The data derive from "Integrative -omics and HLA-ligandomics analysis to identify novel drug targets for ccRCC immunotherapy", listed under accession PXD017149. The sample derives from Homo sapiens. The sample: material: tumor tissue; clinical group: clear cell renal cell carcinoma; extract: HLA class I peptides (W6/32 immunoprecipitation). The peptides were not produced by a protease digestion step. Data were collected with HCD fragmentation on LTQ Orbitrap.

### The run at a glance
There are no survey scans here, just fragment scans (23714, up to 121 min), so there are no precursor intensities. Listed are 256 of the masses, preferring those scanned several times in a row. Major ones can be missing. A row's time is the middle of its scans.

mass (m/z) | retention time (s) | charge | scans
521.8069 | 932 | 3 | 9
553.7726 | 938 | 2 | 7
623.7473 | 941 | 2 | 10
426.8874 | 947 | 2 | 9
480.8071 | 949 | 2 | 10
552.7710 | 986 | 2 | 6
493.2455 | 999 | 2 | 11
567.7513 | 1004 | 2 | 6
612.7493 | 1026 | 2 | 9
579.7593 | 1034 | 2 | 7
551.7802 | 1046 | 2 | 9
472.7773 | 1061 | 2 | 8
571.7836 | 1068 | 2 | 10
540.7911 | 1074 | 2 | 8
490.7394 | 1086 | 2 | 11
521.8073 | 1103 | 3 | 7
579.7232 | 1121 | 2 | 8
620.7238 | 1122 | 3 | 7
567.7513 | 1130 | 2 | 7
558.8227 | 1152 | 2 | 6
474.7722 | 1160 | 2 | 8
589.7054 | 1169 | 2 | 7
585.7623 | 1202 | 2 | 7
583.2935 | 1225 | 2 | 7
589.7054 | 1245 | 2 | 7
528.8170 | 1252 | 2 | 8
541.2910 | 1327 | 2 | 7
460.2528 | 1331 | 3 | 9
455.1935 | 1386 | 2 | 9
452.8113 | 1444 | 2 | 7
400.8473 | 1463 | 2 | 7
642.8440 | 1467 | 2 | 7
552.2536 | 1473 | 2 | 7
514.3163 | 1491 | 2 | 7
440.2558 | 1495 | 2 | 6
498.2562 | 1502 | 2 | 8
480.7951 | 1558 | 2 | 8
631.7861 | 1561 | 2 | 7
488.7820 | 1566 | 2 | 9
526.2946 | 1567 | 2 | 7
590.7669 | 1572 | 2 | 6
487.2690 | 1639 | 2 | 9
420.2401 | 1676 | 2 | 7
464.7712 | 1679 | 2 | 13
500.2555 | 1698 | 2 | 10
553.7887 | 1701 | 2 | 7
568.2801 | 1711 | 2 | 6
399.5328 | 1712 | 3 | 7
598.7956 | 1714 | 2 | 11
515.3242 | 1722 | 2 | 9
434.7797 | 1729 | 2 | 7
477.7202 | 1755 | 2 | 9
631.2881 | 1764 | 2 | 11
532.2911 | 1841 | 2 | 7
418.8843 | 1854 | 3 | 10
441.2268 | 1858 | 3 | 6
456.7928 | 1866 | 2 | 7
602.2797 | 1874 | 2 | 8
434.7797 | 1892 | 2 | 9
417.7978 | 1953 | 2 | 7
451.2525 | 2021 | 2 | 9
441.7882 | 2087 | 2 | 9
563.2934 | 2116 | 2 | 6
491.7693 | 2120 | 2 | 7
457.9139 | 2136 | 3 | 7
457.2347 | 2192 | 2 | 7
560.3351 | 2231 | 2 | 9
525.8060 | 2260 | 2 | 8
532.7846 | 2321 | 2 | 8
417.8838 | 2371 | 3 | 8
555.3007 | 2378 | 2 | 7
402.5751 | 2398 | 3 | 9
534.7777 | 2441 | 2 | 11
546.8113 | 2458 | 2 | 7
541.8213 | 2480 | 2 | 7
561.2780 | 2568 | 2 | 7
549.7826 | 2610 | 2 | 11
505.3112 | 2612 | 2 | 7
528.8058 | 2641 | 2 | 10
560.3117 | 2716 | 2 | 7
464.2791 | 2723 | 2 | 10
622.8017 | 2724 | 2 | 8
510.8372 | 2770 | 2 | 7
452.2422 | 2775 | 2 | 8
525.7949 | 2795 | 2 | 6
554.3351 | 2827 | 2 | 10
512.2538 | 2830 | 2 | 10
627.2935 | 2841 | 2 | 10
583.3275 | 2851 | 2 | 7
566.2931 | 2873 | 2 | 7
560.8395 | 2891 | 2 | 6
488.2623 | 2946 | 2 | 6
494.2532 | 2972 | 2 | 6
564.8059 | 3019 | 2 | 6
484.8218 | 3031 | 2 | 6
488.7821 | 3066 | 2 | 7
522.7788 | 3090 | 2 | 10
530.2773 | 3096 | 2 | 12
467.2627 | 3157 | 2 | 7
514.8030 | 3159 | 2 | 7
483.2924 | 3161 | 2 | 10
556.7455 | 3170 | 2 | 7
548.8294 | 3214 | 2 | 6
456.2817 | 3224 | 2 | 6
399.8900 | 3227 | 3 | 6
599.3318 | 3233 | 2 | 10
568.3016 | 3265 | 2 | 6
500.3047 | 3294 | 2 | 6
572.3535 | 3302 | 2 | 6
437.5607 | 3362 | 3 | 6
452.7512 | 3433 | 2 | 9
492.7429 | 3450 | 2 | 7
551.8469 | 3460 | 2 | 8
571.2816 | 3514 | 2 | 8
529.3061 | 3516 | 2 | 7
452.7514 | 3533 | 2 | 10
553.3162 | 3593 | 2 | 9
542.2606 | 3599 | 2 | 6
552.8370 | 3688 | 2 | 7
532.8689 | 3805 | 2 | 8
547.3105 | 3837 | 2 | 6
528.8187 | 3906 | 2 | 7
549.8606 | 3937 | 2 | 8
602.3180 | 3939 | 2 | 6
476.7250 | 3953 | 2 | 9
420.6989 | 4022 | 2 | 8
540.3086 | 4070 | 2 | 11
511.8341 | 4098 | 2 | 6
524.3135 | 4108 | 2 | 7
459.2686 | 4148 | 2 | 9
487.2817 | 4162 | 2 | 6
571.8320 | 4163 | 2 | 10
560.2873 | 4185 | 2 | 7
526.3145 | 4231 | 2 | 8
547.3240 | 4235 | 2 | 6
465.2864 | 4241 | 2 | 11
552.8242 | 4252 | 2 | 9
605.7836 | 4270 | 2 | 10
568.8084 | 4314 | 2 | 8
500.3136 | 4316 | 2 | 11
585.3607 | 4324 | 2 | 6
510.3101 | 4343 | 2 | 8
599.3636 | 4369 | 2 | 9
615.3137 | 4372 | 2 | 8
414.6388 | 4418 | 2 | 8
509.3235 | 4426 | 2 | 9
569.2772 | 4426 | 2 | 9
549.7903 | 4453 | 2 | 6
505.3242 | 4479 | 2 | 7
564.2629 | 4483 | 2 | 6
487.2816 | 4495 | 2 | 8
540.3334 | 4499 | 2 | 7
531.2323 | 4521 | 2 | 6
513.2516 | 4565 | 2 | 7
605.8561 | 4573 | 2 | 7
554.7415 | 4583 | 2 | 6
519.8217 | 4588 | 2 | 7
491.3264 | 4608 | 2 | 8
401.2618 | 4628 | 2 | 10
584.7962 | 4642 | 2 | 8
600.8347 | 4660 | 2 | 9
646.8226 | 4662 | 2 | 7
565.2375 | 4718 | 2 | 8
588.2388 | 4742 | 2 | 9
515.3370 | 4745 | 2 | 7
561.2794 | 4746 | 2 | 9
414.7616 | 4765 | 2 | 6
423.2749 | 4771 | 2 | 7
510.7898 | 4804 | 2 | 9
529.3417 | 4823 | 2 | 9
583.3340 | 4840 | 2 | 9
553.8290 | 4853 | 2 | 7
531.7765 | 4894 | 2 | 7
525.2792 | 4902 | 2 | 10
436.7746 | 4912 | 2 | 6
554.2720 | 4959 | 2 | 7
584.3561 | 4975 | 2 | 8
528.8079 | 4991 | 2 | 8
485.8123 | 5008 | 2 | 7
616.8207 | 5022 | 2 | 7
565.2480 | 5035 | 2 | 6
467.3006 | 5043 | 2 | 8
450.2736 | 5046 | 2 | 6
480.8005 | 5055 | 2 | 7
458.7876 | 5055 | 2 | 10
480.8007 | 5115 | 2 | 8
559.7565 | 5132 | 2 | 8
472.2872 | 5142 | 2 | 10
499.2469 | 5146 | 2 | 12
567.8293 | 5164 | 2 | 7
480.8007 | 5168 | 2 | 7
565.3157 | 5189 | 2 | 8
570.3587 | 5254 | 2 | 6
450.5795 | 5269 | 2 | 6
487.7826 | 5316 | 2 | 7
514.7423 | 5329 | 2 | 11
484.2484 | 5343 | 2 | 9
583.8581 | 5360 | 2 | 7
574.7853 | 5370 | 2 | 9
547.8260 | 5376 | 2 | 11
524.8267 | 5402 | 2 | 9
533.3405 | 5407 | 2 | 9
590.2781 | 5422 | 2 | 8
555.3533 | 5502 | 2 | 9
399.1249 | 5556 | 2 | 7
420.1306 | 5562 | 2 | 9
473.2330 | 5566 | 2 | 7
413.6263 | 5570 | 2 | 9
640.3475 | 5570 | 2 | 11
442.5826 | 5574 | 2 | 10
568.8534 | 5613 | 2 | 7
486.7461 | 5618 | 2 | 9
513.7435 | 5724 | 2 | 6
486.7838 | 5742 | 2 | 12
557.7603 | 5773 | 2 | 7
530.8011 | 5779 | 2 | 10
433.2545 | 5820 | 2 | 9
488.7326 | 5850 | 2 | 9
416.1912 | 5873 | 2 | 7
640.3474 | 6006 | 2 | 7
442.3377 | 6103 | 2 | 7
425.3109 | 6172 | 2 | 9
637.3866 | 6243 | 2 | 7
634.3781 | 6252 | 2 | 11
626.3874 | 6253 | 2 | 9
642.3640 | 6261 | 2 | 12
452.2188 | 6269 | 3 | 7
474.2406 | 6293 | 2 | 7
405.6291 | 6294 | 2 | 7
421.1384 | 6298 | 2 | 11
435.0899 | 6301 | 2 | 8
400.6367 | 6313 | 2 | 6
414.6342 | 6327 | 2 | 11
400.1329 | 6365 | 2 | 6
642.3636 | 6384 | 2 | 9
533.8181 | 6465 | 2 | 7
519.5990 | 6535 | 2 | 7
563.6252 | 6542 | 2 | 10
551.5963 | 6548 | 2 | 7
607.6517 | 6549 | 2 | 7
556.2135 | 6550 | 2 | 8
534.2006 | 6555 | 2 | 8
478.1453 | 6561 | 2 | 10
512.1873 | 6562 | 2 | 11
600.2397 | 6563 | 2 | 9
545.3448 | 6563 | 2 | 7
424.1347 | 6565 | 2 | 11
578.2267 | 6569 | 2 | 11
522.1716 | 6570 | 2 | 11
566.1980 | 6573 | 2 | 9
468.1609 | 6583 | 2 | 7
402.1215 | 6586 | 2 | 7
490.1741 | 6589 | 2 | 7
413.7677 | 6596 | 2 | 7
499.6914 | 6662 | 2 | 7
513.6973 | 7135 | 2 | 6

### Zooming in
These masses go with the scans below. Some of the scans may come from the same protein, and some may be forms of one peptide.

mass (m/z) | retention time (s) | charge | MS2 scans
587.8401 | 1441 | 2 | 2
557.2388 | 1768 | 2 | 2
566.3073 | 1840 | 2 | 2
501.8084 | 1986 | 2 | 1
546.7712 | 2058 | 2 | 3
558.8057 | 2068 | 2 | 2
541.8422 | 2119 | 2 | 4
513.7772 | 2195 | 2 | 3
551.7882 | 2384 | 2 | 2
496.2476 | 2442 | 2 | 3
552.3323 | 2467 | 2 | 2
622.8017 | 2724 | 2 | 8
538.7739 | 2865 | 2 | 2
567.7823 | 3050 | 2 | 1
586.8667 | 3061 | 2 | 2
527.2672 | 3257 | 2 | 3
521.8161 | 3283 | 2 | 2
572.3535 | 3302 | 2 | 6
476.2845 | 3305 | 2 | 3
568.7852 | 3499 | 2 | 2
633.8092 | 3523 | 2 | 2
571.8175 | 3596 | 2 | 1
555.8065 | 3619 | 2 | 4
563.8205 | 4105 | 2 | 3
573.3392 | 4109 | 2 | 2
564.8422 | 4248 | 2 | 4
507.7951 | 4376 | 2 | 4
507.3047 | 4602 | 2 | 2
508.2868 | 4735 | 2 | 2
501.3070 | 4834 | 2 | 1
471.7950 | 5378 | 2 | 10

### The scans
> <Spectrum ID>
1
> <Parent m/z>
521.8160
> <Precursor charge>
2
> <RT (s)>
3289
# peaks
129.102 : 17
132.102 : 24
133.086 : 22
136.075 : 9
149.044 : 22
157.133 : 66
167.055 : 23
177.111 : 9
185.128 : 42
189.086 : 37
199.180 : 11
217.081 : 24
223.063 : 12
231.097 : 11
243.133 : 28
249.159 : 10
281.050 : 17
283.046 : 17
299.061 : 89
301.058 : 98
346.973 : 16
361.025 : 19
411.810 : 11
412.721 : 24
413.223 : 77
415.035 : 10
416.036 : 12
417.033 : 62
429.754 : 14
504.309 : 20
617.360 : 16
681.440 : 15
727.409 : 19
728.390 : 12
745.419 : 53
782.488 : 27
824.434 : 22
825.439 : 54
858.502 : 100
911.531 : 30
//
Fragment matches:
132.102 → y1
157.133 → a2
185.128 → b2
243.133 → y2-H2O
429.754 → y7 2+
617.360 → y5
681.440 → b6
727.409 → y6-H2O
728.390 → y6-NH3
745.419 → y6
782.488 → b7
858.502 → y7
911.531 → b8
Rank 1: ALLQRVTEL (0.99)
Protein: Neuronal pentraxin-2 (NPTX2, P47972)

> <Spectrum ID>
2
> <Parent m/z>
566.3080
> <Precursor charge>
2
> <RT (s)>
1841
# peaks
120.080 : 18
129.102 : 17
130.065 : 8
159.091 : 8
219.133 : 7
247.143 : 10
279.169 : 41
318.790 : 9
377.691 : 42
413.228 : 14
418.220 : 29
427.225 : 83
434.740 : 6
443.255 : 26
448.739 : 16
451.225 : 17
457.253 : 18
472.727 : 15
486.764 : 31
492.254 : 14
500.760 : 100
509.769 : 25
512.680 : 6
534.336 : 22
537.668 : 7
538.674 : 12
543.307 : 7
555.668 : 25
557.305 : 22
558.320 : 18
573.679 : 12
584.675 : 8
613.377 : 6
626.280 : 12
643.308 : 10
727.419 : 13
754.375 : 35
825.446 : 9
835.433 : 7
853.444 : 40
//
Fragment matches:
120.080 → imm(F)
247.143 → int. VF
279.169 → y2
377.691 → b6 2+
418.220 → b7-H2O 2+
427.225 → b7 2+
500.760 → b8 2+
557.305 → p-H2O 2+
626.280 → b5
754.375 → b6
825.446 → a7
835.433 → b7-H2O
853.444 → b7
Rank 1: HRNSMKVFL (0.98)
Protein: Semaphorin-4B (SEMA4B, Q9NPR2)

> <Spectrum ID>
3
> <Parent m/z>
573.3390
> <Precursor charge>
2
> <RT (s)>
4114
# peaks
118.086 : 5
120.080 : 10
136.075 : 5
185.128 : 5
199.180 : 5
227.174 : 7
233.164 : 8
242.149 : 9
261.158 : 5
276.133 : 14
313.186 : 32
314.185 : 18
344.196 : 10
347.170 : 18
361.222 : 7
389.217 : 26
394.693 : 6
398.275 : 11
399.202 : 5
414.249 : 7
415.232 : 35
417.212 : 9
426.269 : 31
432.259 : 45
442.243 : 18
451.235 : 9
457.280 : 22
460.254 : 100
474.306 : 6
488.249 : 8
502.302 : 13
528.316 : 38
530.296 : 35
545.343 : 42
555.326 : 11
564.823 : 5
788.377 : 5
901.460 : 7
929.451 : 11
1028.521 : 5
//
Fragment matches:
120.080 → imm(F)
242.149 → b2
361.222 → a3
389.217 → b3
432.259 → a4
442.243 → b4-H2O
460.254 → b4
555.326 → b5-H2O
564.823 → p-NH3 2+
Rank 1: QLFALLAAIW (0.35)
Protein: Membrane-bound glycerophospholipid O-acyltransferase 2 (MBOAT2, Q6ZWT7), if the peptide is right

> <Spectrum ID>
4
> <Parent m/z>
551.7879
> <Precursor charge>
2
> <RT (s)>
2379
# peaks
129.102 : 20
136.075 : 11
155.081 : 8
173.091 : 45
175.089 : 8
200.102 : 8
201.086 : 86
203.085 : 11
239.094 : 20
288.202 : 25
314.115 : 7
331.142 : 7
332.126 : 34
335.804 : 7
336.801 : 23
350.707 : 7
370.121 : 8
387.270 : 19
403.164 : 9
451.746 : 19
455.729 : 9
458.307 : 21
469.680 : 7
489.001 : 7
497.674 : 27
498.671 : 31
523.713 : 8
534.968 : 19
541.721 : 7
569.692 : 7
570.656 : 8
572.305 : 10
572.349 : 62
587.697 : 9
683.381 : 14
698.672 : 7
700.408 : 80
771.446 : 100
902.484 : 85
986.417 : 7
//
Fragment matches:
173.091 → a2
175.089 → int. MA-CO
200.102 → int. AQ
201.086 → b2
203.085 → int. MA
288.202 → y2
314.115 → b3-H2O
331.142 → int. MAQ
332.126 → b3
350.707 → y6 2+
387.270 → y3
403.164 → b4
451.746 → y8 2+
458.307 → y4
572.349 → y5
683.381 → y6-NH3
700.408 → y6
771.446 → y7
902.484 → y8
Rank 1: AEMAQNAVRL (0.99)
Protein: Catenin beta-1 (CTNNB1, P35222)

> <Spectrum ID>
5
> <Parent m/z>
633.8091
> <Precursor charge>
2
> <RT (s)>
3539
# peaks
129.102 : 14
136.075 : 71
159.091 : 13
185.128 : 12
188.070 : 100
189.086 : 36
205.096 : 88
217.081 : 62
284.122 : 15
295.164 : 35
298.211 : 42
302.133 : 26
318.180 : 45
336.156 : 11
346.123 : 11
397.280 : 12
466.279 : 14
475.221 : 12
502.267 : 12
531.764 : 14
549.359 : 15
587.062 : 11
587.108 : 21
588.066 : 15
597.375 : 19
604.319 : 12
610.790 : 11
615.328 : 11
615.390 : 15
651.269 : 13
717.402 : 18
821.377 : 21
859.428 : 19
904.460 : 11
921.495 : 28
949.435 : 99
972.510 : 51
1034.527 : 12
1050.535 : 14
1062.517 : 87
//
Fragment matches:
159.091 → imm(W)
189.086 → a2
205.096 → y1
217.081 → b2
318.180 → y2
346.123 → b3
475.221 → b9 2+
531.764 → b10 2+
604.319 → int. PAHGLQ
651.269 → b6
821.377 → b8
904.460 → y8-NH3
921.495 → y8
949.435 → b9
1034.527 → a10
1050.535 → y9
1062.517 → b10
Rank 1: SEEPAHGLQLW (0.99)
Protein: Pirin (PIR, O00625)

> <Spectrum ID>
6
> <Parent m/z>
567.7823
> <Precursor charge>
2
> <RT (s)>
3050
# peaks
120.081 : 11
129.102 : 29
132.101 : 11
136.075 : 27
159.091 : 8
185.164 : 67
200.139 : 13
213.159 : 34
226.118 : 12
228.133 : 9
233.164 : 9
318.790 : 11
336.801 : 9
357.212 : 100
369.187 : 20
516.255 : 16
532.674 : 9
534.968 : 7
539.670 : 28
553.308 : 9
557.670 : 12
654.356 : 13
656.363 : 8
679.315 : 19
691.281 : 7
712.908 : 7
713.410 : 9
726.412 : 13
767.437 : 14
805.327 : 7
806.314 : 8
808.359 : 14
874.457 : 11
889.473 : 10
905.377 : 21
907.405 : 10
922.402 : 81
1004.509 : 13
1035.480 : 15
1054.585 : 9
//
Fragment matches:
120.081 → imm(F)
136.075 → imm(Y)
185.164 → a2
200.139 → int. LN-CO
213.159 → b2
228.133 → int. LN
369.187 → y3
516.255 → y4
679.315 → y5
808.359 → y6
905.377 → y7-NH3
922.402 → y7
1035.480 → y8
Rank 1: VLNEYFHNV (0.99)
Protein: AP-2 complex subunit sigma (AP2S1, P53680)

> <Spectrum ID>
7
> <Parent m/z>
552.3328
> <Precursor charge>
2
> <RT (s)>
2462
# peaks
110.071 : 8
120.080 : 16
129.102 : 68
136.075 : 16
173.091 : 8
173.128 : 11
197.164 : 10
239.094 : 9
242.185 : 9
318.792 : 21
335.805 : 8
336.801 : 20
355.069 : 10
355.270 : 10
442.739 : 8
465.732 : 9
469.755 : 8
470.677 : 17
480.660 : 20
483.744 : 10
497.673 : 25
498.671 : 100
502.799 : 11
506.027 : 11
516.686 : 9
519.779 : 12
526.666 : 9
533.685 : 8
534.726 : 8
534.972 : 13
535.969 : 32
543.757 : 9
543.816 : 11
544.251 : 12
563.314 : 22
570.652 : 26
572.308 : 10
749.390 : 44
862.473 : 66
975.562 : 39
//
Fragment matches:
242.185 → b2
355.270 → b3
543.816 → p-NH3 2+
563.314 → y5
749.390 → y6
862.473 → y7
975.562 → y8
Rank 1: KLLWTTSRV (0.99)
Protein: Catenin beta-1 (CTNNB1, P35222) (or a close relative)

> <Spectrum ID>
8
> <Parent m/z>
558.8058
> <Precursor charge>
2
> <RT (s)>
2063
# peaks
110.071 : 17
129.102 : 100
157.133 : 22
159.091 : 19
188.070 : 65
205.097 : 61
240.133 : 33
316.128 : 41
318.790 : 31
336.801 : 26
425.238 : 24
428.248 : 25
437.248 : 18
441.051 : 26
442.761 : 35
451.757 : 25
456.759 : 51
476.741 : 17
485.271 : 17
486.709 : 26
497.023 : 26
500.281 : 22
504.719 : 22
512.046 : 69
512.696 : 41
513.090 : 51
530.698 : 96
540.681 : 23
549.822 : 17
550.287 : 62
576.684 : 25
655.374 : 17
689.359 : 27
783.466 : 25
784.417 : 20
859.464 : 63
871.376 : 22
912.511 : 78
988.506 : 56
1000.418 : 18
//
Fragment matches:
159.091 → imm(W)
205.097 → y1
240.133 → b2-H2O
316.128 → y2-H2O
428.248 → b4
456.759 → b8 2+
485.271 → int. KNLE
550.287 → p-NH3 2+
689.359 → y5
783.466 → b7
859.464 → y7
912.511 → b8
988.506 → y8
Rank 1: KEAVKNLEW (0.99)
Protein: Collagen alpha-2(VI) chain (COL6A2, P12110)

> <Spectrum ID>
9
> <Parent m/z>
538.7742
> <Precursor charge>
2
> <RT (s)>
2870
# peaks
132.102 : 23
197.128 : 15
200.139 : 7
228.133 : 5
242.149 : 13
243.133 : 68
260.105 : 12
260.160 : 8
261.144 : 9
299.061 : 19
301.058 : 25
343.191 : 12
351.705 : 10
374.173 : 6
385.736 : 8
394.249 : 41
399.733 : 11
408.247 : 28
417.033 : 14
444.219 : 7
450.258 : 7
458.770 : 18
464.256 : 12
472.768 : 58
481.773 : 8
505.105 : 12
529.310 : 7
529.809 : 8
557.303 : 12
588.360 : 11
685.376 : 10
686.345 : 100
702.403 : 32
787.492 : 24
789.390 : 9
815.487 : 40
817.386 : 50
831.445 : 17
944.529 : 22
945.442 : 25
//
Fragment matches:
132.102 → y1
242.149 → y2-H2O
243.133 → y2-NH3
260.160 → y2
374.173 → y3-NH3
444.219 → b4
529.310 → a5
557.303 → b5
686.345 → b6
789.390 → a7
817.386 → b7
945.442 → b8
Rank 1: ARTDLEMQI (0.99)
Protein: Keratin, type I cytoskeletal 19 (KRT19, P08727) (or a close relative)
Another precursor seems to contribute: KRFGVNIEI/2 at m/z 538.32, with y2 261.144, b5 588.360, b6 702.403, b7 815.487, b8 944.529

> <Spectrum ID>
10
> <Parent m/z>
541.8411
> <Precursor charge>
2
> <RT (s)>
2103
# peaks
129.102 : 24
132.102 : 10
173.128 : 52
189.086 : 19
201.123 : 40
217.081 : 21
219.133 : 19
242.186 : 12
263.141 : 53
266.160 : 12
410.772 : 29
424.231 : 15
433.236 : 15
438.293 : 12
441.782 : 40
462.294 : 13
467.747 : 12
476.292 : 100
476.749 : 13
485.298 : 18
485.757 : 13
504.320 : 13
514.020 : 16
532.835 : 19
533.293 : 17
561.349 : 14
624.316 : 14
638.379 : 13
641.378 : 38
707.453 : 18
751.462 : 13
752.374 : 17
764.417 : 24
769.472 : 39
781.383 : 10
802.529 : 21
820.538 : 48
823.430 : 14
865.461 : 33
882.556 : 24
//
Fragment matches:
132.102 → y1
173.128 → a2
201.123 → b2
242.186 → int. IK
263.141 → y2
266.160 → int. KH
410.772 → b7 2+
441.782 → y7 2+
476.292 → b8 2+
504.320 → y4
532.835 → p-H2O 2+
561.349 → b5-H2O
641.378 → y5
707.453 → b6
769.472 → y6
802.529 → b7-H2O
820.538 → b7
882.556 → y7
Rank 1: SLIKHKIML (0.99)
Protein: V-type proton ATPase catalytic subunit A (ATP6V1A, P38606)

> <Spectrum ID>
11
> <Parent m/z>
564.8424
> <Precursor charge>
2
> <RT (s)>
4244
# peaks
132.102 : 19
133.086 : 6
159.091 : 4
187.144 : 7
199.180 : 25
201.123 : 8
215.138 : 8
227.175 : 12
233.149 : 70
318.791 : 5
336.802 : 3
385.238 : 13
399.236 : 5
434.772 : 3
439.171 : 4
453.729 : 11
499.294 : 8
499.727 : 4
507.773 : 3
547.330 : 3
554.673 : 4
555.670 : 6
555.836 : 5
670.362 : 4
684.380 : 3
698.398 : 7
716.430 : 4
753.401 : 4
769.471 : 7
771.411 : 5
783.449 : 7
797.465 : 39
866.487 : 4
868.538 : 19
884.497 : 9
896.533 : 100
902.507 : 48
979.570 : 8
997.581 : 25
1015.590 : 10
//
Fragment matches:
132.102 → y1
159.091 → imm(W)
199.180 → a2
201.123 → int. VT
215.138 → y2-H2O
227.175 → b2
233.149 → y2
399.236 → b6 2+
499.294 → b8 2+
555.836 → p-H2O 2+
698.398 → b5
716.430 → y6
769.471 → a6
797.465 → b6
868.538 → a7
884.497 → y7-H2O
896.533 → b7
902.507 → y7
979.570 → b8-H2O
997.581 → b8
1015.590 → y8
Rank 1: ILWREVVTL (0.99)
Protein: Heat shock factor protein 4 (HSF4, Q9ULV5)

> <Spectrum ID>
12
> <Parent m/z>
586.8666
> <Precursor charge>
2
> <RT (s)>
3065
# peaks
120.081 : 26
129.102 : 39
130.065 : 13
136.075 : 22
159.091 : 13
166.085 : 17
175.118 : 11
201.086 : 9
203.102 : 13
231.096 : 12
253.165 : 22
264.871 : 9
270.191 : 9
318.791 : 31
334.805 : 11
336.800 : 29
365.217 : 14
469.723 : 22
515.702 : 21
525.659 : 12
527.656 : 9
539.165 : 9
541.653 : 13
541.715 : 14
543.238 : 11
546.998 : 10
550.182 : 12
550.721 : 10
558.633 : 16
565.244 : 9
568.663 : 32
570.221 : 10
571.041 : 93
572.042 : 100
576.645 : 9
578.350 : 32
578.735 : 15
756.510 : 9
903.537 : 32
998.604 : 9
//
Fragment matches:
120.081 → imm(F)
175.118 → y1
253.165 → b2-NH3
270.191 → b2
578.350 → p-NH3 2+
756.510 → b6
903.537 → y7
998.604 → b8
Rank 1: IRFILIQNR (0.90)
Protein: AP-2 complex subunit sigma (AP2S1, P53680)

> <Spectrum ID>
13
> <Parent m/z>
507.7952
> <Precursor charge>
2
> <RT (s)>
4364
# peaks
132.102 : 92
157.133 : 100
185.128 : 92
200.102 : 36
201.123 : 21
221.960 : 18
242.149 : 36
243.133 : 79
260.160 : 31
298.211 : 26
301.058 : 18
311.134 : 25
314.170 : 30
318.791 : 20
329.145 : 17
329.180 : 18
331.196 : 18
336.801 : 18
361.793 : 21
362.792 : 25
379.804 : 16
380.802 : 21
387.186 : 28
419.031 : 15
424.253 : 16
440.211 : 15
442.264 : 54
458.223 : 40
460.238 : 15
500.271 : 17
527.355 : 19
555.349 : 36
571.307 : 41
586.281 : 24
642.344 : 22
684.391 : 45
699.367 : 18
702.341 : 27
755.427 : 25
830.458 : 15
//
Fragment matches:
132.102 → y1
157.133 → a2
185.128 → b2
200.102 → int. AQ
201.123 → int. IS
242.149 → y2-H2O
243.133 → y2-NH3
260.160 → y2
298.211 → b3
311.134 → int. EAQ-H2O
314.170 → y3-NH3
329.145 → int. EAQ
331.196 → y3
387.186 → int. SGIE
424.253 → b5-H2O
442.264 → b5
460.238 → y4
527.355 → a6
555.349 → b6
684.391 → b7
699.367 → y7-H2O
755.427 → b8
830.458 → y8
Rank 1: ALISGIEAQL (0.99)
Protein: Keratin, type I cytoskeletal 19 (KRT19, P08727) (or a close relative)

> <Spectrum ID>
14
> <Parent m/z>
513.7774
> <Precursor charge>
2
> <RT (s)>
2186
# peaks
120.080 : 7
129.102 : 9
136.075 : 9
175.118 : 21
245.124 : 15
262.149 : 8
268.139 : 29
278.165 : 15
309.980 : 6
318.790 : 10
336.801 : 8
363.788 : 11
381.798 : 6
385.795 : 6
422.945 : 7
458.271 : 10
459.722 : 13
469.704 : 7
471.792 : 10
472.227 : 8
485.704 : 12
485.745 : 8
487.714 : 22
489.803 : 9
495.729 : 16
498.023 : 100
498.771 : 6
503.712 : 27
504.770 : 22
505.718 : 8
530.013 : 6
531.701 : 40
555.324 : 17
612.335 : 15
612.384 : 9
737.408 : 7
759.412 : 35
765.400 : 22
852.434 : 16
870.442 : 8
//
Fragment matches:
120.080 → imm(F)
175.118 → y1
245.124 → y2-NH3
262.149 → y2
268.139 → b2
278.165 → y5 2+
458.271 → y4
472.227 → b4
504.770 → p-H2O 2+
555.324 → y5
737.408 → a7
759.412 → y7
765.400 → b7
852.434 → b8
Rank 1: [Gln->pyro-Glu]-QRFGPPVSR (0.99)
Protein: EKC/KEOPS complex subunit LAGE3 (LAGE3, Q14657)

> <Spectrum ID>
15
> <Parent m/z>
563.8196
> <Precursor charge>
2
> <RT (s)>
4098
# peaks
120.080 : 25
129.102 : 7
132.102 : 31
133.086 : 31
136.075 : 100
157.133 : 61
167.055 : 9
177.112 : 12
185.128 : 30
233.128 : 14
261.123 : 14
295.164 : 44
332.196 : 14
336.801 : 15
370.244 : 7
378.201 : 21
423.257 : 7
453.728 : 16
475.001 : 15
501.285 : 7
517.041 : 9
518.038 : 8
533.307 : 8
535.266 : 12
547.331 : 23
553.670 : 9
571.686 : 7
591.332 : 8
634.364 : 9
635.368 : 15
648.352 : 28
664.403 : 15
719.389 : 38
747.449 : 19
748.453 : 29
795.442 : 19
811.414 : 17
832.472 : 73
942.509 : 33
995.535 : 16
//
Fragment matches:
120.080 → imm(F)
132.102 → y1
136.075 → imm(Y)
157.133 → a2
185.128 → b2
295.164 → y2
332.196 → b3
370.244 → int. KQI
501.285 → int. MKQI
533.307 → int. KQIY
535.266 → int. FMKQ
591.332 → b5
664.403 → y5
719.389 → b6
795.442 → y6
832.472 → b7
942.509 → y7
995.535 → b8
Rank 1: ALFMKQIYL (0.99)
Protein: Dynein regulatory complex protein 11 (IQCA1, Q86XH1)

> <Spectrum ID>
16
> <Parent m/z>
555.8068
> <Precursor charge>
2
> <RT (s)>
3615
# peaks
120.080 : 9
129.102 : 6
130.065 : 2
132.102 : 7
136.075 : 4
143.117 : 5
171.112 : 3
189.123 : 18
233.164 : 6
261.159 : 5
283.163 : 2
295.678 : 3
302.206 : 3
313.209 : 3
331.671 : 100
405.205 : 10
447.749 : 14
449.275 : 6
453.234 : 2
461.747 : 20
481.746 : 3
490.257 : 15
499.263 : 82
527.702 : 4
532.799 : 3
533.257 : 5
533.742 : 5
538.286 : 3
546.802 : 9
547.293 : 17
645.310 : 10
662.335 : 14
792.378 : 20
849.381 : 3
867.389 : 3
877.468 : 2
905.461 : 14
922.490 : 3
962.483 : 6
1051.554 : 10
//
Fragment matches:
120.080 → imm(F)
132.102 → y1
171.112 → y2-H2O
189.123 → y2
233.164 → int. FL-CO
261.159 → int. FL
302.206 → y3
313.209 → b2
331.671 → b5 2+
405.205 → b6 2+
449.275 → y4
453.234 → b7-NH3 2+
461.747 → b7 2+
481.746 → b8-NH3 2+
490.257 → b8 2+
546.802 → p-H2O 2+
547.293 → p-NH3 2+
645.310 → b5-NH3
662.335 → b5
792.378 → b6-NH3
905.461 → b7-NH3
922.490 → b7
962.483 → b8-NH3
Rank 1: RRFSDFLGL (0.99)
Protein: Sorting nexin-1 (SNX1, Q13596) (or a close relative)

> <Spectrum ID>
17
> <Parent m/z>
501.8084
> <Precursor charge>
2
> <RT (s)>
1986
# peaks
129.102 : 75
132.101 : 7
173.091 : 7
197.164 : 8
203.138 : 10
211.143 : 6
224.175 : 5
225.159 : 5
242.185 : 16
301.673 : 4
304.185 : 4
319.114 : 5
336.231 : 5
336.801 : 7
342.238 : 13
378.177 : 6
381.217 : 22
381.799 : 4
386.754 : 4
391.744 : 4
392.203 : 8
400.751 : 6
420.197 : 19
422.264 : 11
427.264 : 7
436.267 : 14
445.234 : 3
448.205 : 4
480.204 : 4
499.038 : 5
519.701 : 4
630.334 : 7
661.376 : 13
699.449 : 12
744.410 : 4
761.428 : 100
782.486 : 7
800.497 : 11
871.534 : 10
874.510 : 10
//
Fragment matches:
132.101 → y1
211.143 → int. LP
224.175 → b2-H2O
225.159 → b2-NH3
242.185 → b2
342.238 → y3
381.217 → y7 2+
420.197 → int. PANH
630.334 → int. PANHPL
661.376 → b6
761.428 → y7
874.510 → y8
Rank 1: KLPANHPLL (0.99)
Protein: V-type proton ATPase catalytic subunit A (ATP6V1A, P38606)

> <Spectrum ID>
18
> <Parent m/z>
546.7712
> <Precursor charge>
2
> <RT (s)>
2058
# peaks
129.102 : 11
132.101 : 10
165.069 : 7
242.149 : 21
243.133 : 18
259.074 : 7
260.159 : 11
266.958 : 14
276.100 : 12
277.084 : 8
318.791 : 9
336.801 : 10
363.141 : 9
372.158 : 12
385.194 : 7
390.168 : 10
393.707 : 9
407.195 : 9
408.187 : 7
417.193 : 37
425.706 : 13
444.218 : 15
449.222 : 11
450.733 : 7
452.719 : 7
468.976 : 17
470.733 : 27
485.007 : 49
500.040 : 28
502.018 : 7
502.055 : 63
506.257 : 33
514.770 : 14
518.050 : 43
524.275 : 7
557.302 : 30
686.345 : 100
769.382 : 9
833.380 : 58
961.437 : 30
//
Compared with scan 9, this peptide measures about 15.99 Da heavier. Shared peaks include that scan's b4, b5, b6, y1 and y2. Shifted by that mass: that scan's b7 to 833.380, b8 to 961.437.
Fragment matches:
132.101 → y1
242.149 → y2-H2O
243.133 → y2-NH3
259.074 → int. EM[Oxidation]-H2O
260.159 → y2
276.100 → int. M[Oxidation]Q
277.084 → int. EM[Oxidation]
390.168 → y3-NH3
407.195 → y3
408.187 → b7-H2O 2+
417.193 → b7 2+
444.218 → b4
514.770 → p-CH4SO 2+
557.302 → b5
686.345 → b6
769.382 → b7-CH4SO
833.380 → b7
961.437 → b8
Rank 1: ARTDLEM[Oxidation]QI (0.99)
Protein: Keratin, type I cytoskeletal 19 (KRT19, P08727) (or a close relative)

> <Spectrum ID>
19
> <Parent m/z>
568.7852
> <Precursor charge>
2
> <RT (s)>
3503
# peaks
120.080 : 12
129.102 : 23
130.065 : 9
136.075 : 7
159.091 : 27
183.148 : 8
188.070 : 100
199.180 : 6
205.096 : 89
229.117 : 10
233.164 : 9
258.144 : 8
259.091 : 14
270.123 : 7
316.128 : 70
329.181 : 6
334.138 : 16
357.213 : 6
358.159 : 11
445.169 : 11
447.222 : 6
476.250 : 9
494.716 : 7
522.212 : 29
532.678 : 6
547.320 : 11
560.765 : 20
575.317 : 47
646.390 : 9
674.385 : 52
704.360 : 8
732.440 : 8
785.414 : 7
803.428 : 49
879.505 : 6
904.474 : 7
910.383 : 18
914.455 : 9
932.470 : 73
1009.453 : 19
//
Fragment matches:
120.080 → imm(F)
159.091 → imm(W)
205.096 → y1
229.117 → int. VE
258.144 → b2
259.091 → int. EE
316.128 → y2-H2O
329.181 → b3
334.138 → y2
358.159 → int. VEE
445.169 → y3-H2O
447.222 → int. EAFV
476.250 → b4
547.320 → a5
575.317 → b5
646.390 → a6
674.385 → b6
785.414 → b7-H2O
803.428 → b7
904.474 → a8
914.455 → b8-H2O
932.470 → b8
Rank 1: KEAFVVEEW (0.99)
Protein: Coatomer subunit beta' (COPB2, P35606)

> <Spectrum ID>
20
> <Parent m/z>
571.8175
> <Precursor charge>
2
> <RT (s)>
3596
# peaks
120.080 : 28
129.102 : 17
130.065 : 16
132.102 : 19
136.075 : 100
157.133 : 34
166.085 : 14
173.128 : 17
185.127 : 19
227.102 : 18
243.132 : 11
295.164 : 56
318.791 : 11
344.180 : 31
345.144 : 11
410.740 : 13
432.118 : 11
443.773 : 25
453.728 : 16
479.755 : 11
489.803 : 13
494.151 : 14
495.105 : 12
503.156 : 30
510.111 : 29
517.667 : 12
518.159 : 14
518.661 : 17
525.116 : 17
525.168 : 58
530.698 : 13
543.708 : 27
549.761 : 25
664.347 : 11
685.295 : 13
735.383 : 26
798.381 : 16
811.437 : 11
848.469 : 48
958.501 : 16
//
Relative to scan 15, this peptide measures about 16.00 Da heavier. Shared peaks include scan 15's b2, y1 and y2. Moved by the same mass: scan 15's b6 to 735.383, b7 to 848.469, y6 to 811.437, y7 to 958.501.
Fragment matches:
120.080 → imm(F)
132.102 → y1
136.075 → imm(Y)
157.133 → a2
185.127 → b2
295.164 → y2
479.755 → y7 2+
735.383 → b6
811.437 → y6
848.469 → b7
958.501 → y7
Rank 1: ALFM[Oxidation]KQIYL (0.99)
Protein: Dynein regulatory complex protein 11 (IQCA1, Q86XH1)

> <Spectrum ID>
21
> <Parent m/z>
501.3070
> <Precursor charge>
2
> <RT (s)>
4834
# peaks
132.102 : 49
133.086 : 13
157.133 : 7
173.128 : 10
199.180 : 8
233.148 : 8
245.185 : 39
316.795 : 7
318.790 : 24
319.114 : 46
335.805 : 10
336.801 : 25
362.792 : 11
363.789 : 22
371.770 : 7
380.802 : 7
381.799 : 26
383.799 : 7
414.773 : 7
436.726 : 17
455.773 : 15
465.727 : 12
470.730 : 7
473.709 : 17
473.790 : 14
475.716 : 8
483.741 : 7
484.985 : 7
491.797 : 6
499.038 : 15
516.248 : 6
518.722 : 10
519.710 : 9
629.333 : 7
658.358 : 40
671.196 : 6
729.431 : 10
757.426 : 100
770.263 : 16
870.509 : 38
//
Fragment matches:
132.102 → y1
245.185 → y2
658.358 → b6
729.431 → a7
757.426 → b7
870.509 → b8
Rank 1: KLGDLMVLL (0.90)
Protein: Probable ATP-dependent RNA helicase DHX37 (DHX37, Q8IY37)

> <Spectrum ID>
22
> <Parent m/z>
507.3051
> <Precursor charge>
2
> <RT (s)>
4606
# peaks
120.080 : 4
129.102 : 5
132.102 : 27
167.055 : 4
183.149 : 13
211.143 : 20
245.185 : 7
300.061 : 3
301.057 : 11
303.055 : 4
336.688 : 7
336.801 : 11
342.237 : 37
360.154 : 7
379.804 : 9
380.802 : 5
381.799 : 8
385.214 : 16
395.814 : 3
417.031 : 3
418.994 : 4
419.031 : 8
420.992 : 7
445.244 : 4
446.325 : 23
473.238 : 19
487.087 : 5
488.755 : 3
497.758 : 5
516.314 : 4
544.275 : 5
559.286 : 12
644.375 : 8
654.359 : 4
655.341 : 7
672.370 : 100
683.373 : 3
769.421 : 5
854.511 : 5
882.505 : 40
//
Fragment matches:
120.080 → imm(F)
132.102 → y1
183.149 → int. LP-CO
211.143 → int. LP
245.185 → y2
336.688 → b6 2+
342.237 → y3
360.154 → int. PDF
385.214 → b7 2+
473.238 → int. PDFL
559.286 → b5
644.375 → a6
654.359 → b6-H2O
655.341 → b6-NH3
672.370 → b6
683.373 → int. PDFLPL
769.421 → b7
854.511 → a8
882.505 → b8
Rank 1: KAPDFLPLL (0.98)
Protein: Protein XRP2 (RP2, O75695)

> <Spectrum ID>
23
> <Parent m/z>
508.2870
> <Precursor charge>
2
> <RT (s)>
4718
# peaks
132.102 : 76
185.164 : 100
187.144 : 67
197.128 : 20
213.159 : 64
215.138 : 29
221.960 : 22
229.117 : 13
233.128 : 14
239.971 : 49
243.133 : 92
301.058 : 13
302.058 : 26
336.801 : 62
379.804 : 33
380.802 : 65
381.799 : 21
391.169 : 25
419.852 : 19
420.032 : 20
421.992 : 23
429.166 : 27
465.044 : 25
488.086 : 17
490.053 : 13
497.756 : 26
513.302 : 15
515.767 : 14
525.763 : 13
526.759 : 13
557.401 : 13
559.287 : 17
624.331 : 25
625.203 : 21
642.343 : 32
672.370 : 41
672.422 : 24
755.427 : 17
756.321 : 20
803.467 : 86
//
Fragment matches:
132.102 → y1
187.144 → a2
197.128 → b2-H2O
215.138 → b2
243.133 → y2-H2O
513.302 → b5
624.331 → b6-H2O
642.343 → b6
755.427 → b7
Rank 1: TLQGLEIEL (0.99)
Protein: Keratin, type I cytoskeletal 19 (KRT19, P08727) (or a close relative)

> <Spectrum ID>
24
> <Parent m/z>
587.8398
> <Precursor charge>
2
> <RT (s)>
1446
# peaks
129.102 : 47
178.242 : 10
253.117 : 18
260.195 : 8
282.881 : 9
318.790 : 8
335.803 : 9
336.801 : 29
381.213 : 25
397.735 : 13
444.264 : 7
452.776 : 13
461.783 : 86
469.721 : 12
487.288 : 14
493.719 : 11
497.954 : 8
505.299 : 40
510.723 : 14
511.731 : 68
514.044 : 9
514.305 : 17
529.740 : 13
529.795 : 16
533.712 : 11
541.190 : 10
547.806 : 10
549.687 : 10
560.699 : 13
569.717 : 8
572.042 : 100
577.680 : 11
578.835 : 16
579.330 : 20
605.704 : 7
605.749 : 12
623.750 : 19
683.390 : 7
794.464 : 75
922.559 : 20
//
Fragment matches:
253.117 → y2
381.213 → y3
397.735 → b6 2+
452.776 → b7-H2O 2+
461.783 → b7 2+
505.299 → b8 2+
578.835 → p-H2O 2+
579.330 → p-NH3 2+
794.464 → b6
922.559 → b7
Rank 1: KRFSFKKSF (0.90)
Protein: Myristoylated alanine-rich C-kinase substrate (MARCKS, P29966)

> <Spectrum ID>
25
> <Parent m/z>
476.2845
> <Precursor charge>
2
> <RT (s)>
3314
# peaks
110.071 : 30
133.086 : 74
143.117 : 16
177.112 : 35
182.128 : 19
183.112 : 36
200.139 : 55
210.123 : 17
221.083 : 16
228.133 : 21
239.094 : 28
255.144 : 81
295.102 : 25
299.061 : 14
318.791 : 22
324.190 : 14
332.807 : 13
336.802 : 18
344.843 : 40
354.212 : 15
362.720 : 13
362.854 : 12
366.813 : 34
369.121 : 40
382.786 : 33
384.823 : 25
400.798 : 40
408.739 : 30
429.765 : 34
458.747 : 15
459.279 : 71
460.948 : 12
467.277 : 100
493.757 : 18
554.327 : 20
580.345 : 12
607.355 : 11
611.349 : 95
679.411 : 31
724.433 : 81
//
Fragment matches:
110.071 → imm(H)
200.139 → a2
210.123 → b2-H2O
228.133 → b2
255.144 → y2
324.190 → b3-NH3
354.212 → y3
362.720 → y7 2+
408.739 → b8-H2O 2+
467.277 → p-H2O 2+
554.327 → y5
580.345 → b6-H2O
611.349 → y6
679.411 → b7-H2O
724.433 → y7
Rank 1: QVLGSLVHV (0.99)
Protein: Cocaine esterase (CES2, O00748)

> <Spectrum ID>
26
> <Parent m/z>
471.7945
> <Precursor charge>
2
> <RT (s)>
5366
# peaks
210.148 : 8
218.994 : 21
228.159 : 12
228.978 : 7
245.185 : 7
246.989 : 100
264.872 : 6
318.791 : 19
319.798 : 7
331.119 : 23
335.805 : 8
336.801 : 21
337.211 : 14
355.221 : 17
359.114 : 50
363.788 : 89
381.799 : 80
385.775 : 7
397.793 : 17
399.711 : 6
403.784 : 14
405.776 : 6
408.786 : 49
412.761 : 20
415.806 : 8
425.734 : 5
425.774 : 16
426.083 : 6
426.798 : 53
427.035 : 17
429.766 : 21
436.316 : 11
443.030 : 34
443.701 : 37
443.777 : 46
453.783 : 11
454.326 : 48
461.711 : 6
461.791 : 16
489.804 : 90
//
Fragment matches: none made
Rank 1: no confident match

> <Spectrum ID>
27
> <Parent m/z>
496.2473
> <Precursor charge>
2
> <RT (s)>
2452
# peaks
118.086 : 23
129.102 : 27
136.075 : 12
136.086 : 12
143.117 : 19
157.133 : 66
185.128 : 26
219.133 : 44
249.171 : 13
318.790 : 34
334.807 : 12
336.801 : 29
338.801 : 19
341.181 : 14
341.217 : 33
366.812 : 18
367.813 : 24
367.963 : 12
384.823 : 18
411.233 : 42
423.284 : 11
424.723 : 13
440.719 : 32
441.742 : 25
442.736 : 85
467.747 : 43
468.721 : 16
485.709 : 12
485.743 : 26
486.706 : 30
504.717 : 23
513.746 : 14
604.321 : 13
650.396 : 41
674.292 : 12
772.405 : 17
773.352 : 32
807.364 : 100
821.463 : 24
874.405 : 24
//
Fragment matches:
118.086 → y1
157.133 → a2
185.128 → b2
219.133 → y2
674.292 → b6
773.352 → b7
807.364 → y7
874.405 → b8
Rank 1: ALCDRDVTV (0.99)
Protein: Collagen alpha-2(VI) chain (COL6A2, P12110)

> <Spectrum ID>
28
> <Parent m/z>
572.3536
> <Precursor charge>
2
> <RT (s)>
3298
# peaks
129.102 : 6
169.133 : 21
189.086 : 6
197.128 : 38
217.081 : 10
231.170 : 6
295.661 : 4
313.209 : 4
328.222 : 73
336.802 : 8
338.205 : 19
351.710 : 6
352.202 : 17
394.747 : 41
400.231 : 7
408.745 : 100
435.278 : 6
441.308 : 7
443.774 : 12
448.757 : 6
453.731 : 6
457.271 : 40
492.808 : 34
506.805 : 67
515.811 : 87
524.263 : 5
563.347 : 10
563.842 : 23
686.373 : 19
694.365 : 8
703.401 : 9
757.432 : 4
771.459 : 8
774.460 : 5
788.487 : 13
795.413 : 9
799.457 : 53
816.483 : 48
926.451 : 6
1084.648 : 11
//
Fragment matches:
169.133 → int. PV-CO
197.128 → int. PV
231.170 → y2
295.661 → b4 2+
313.209 → b2
328.222 → y3
352.202 → b5 2+
400.231 → b6-NH3 2+
408.745 → b6 2+
441.308 → y4
448.757 → b7-NH3 2+
457.271 → b7 2+
506.805 → b8 2+
563.347 → p-H2O 2+
563.842 → p-NH3 2+
686.373 → b5-NH3
703.401 → b5
788.487 → a6
799.457 → b6-NH3
816.483 → b6
Rank 1: RRYNIIPVL (0.99)
Protein: V-type proton ATPase subunit H (ATP6V1H, Q9UI12)

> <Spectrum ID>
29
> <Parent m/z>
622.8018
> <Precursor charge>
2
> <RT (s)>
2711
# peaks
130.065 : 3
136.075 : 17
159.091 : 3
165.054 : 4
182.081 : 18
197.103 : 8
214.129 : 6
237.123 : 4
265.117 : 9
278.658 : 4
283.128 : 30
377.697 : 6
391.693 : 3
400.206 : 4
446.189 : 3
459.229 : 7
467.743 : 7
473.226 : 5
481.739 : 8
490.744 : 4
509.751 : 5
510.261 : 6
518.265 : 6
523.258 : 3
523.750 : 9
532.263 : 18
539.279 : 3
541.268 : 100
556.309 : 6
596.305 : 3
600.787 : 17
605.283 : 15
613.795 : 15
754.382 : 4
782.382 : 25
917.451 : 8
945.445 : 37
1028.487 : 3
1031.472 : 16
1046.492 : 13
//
Fragment matches:
136.075 → imm(Y)
159.091 → imm(W)
182.081 → y1
197.103 → b2-NH3
214.129 → b2
265.117 → y2-H2O
278.658 → b4 2+
283.128 → y2
391.693 → b6-NH3 2+
400.206 → b3
446.189 → y3
473.226 → b7-NH3 2+
481.739 → b7 2+
523.258 → b8-H2O 2+
523.750 → b8-NH3 2+
532.263 → b8 2+
539.279 → b4-NH3
556.309 → b4
596.305 → b5-NH3
613.795 → p-H2O 2+
782.382 → b6-NH3
945.445 → b7-NH3
1031.472 → y7
1046.492 → b8-NH3
Rank 1: GRWRGWYTY (0.99)
Protein: Protein CNPPD1 (CNPPD1, Q9BV87)

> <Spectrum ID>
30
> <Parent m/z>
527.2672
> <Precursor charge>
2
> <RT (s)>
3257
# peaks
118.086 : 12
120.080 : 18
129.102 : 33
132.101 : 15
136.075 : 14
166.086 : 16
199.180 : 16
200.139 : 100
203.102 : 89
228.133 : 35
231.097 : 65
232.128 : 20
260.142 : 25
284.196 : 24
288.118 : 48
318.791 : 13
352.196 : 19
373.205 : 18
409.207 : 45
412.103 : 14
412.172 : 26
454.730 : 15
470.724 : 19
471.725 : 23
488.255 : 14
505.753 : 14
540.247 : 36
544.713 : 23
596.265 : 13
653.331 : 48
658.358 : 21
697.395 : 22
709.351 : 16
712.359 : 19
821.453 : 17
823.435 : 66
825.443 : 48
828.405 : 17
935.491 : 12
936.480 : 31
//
Fragment matches:
120.080 → imm(F)
166.086 → y1
203.102 → a2
231.097 → b2
284.196 → int. GII
288.118 → b3
409.207 → y3
488.255 → int. IMKD
540.247 → y4
653.331 → y5
823.435 → y7
Rank 1: TEGIIMKDF (0.99)
Protein: Hepatocyte growth factor receptor (MET, P08581)
Another precursor seems to contribute: NLLTHIENV/2 at m/z 526.79, with y1 118.086, b2 228.133, y2 232.128, y6 712.359, b7 821.453, y7 825.443, b8 935.491

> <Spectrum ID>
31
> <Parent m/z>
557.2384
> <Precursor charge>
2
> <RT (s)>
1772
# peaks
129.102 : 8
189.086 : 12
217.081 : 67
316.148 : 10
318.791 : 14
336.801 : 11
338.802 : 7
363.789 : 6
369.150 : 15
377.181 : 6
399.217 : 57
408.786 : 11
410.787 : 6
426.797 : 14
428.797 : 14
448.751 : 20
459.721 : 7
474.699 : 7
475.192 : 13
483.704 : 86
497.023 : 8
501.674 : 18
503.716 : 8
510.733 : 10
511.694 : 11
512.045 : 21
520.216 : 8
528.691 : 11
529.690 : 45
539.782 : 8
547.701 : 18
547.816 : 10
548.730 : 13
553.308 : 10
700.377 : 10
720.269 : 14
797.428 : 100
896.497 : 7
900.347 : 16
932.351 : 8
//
Fragment matches: none made
Rank 1: unassigned
Seems to contain ions of: SEVPFSKRY/2 at m/z 556.79, with b2 217.081, b3 316.148, y4 553.308, y5 700.377, y6 797.428, y7 896.497

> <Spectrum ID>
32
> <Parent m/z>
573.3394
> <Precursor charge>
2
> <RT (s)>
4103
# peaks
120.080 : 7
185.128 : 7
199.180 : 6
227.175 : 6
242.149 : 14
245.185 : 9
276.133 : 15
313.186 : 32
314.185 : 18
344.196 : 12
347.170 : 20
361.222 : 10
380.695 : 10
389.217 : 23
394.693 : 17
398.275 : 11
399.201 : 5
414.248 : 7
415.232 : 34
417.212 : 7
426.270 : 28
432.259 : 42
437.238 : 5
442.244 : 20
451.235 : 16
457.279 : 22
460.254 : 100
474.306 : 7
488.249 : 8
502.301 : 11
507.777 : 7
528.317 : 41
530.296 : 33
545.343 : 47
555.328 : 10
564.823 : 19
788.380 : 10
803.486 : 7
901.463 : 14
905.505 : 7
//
Fragment matches:
120.080 → imm(F)
242.149 → b2
361.222 → a3
389.217 → b3
432.259 → a4
442.244 → b4-H2O
460.254 → b4
555.328 → b5-H2O
564.823 → p-NH3 2+
Rank 1: QLFALLAAIW (0.40)
Protein: Membrane-bound glycerophospholipid O-acyltransferase 2 (MBOAT2, Q6ZWT7), if the peptide is right

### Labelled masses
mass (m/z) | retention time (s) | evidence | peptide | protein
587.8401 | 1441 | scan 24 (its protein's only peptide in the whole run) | KRFSFKKSF | MARCKS (rests on one peptide)
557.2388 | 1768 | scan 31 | not assigned | -
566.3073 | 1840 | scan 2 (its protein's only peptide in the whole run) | HRNSMKVFL | SEMA4B (rests on one peptide)
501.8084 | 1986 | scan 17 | KLPANHPLL | ATP6V1A
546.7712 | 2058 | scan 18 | ARTDLEM[Oxidation]QI | KRT19 (or a close relative)
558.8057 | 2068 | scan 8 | KEAVKNLEW | COL6A2
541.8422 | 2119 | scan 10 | SLIKHKIML | ATP6V1A
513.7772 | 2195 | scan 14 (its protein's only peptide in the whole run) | [Gln->pyro-Glu]-QRFGPPVSR | LAGE3 (rests on one peptide)
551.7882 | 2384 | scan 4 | AEMAQNAVRL | CTNNB1
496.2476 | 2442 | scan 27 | ALCDRDVTV | COL6A2
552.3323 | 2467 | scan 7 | KLLWTTSRV | CTNNB1 (or a close relative)
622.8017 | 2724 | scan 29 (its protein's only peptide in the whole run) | GRWRGWYTY | CNPPD1 (rests on one peptide)
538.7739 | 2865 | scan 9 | ARTDLEMQI | KRT19 (or a close relative)
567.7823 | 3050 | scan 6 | VLNEYFHNV | AP2S1
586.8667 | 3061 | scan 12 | IRFILIQNR | AP2S1
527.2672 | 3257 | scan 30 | TEGIIMKDF | MET
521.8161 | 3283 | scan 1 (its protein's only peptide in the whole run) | ALLQRVTEL | NPTX2 (rests on one peptide)
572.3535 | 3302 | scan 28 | RRYNIIPVL | ATP6V1H
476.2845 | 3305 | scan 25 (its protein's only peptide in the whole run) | QVLGSLVHV | CES2 (rests on one peptide)
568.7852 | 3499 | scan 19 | KEAFVVEEW | COPB2
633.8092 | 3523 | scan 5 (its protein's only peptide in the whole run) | SEEPAHGLQLW | PIR (rests on one peptide)
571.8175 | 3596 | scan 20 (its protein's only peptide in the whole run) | ALFM[Oxidation]KQIYL | IQCA1 (rests on one peptide)
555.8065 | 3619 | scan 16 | RRFSDFLGL | SNX1 (or a close relative)
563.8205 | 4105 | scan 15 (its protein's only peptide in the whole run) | ALFMKQIYL | IQCA1 (rests on one peptide)
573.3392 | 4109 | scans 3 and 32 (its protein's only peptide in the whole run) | QLFALLAAIW (only a guess) | MBOAT2, if the peptide is right (rests on one peptide)
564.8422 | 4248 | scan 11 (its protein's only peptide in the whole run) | ILWREVVTL | HSF4 (rests on one peptide)
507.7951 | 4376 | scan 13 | ALISGIEAQL | KRT19 (or a close relative)
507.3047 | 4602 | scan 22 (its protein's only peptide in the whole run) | KAPDFLPLL | RP2 (rests on one peptide)
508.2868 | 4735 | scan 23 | TLQGLEIEL | KRT19 (or a close relative)
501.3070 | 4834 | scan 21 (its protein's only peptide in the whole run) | KLGDLMVLL | DHX37 (rests on one peptide)
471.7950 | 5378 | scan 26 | not assigned | -

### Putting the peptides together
- Scans 4 and 7: 2 peptides of Catenin beta-1 (CTNNB1, P35222). These scans cover residues 335-343 and 478-487 of its 781 residues. 1 of the peptides could also come from a close relative.
- Scans 6 and 12: 2 peptides of AP-2 complex subunit sigma (AP2S1, P53680). These scans cover residues 2-10 and 90-98 of its 142 residues.
- Scans 8 and 27: 2 peptides of Collagen alpha-2(VI) chain (COL6A2, P12110). These scans cover residues 688-696 and 746-754 of its 1019 residues.
- Scans 9, 13, 18 and 23: 3 peptides of Keratin, type I cytoskeletal 19 (KRT19, P08727). These scans cover residues 196-204, 302-310 and 340-349 of its 400 residues. 2 of the peptides could also come from a close relative.
- Scans 10 and 17: 2 peptides of V-type proton ATPase catalytic subunit A (ATP6V1A, P38606). These scans cover residues 160-168 and 220-228 of its 617 residues.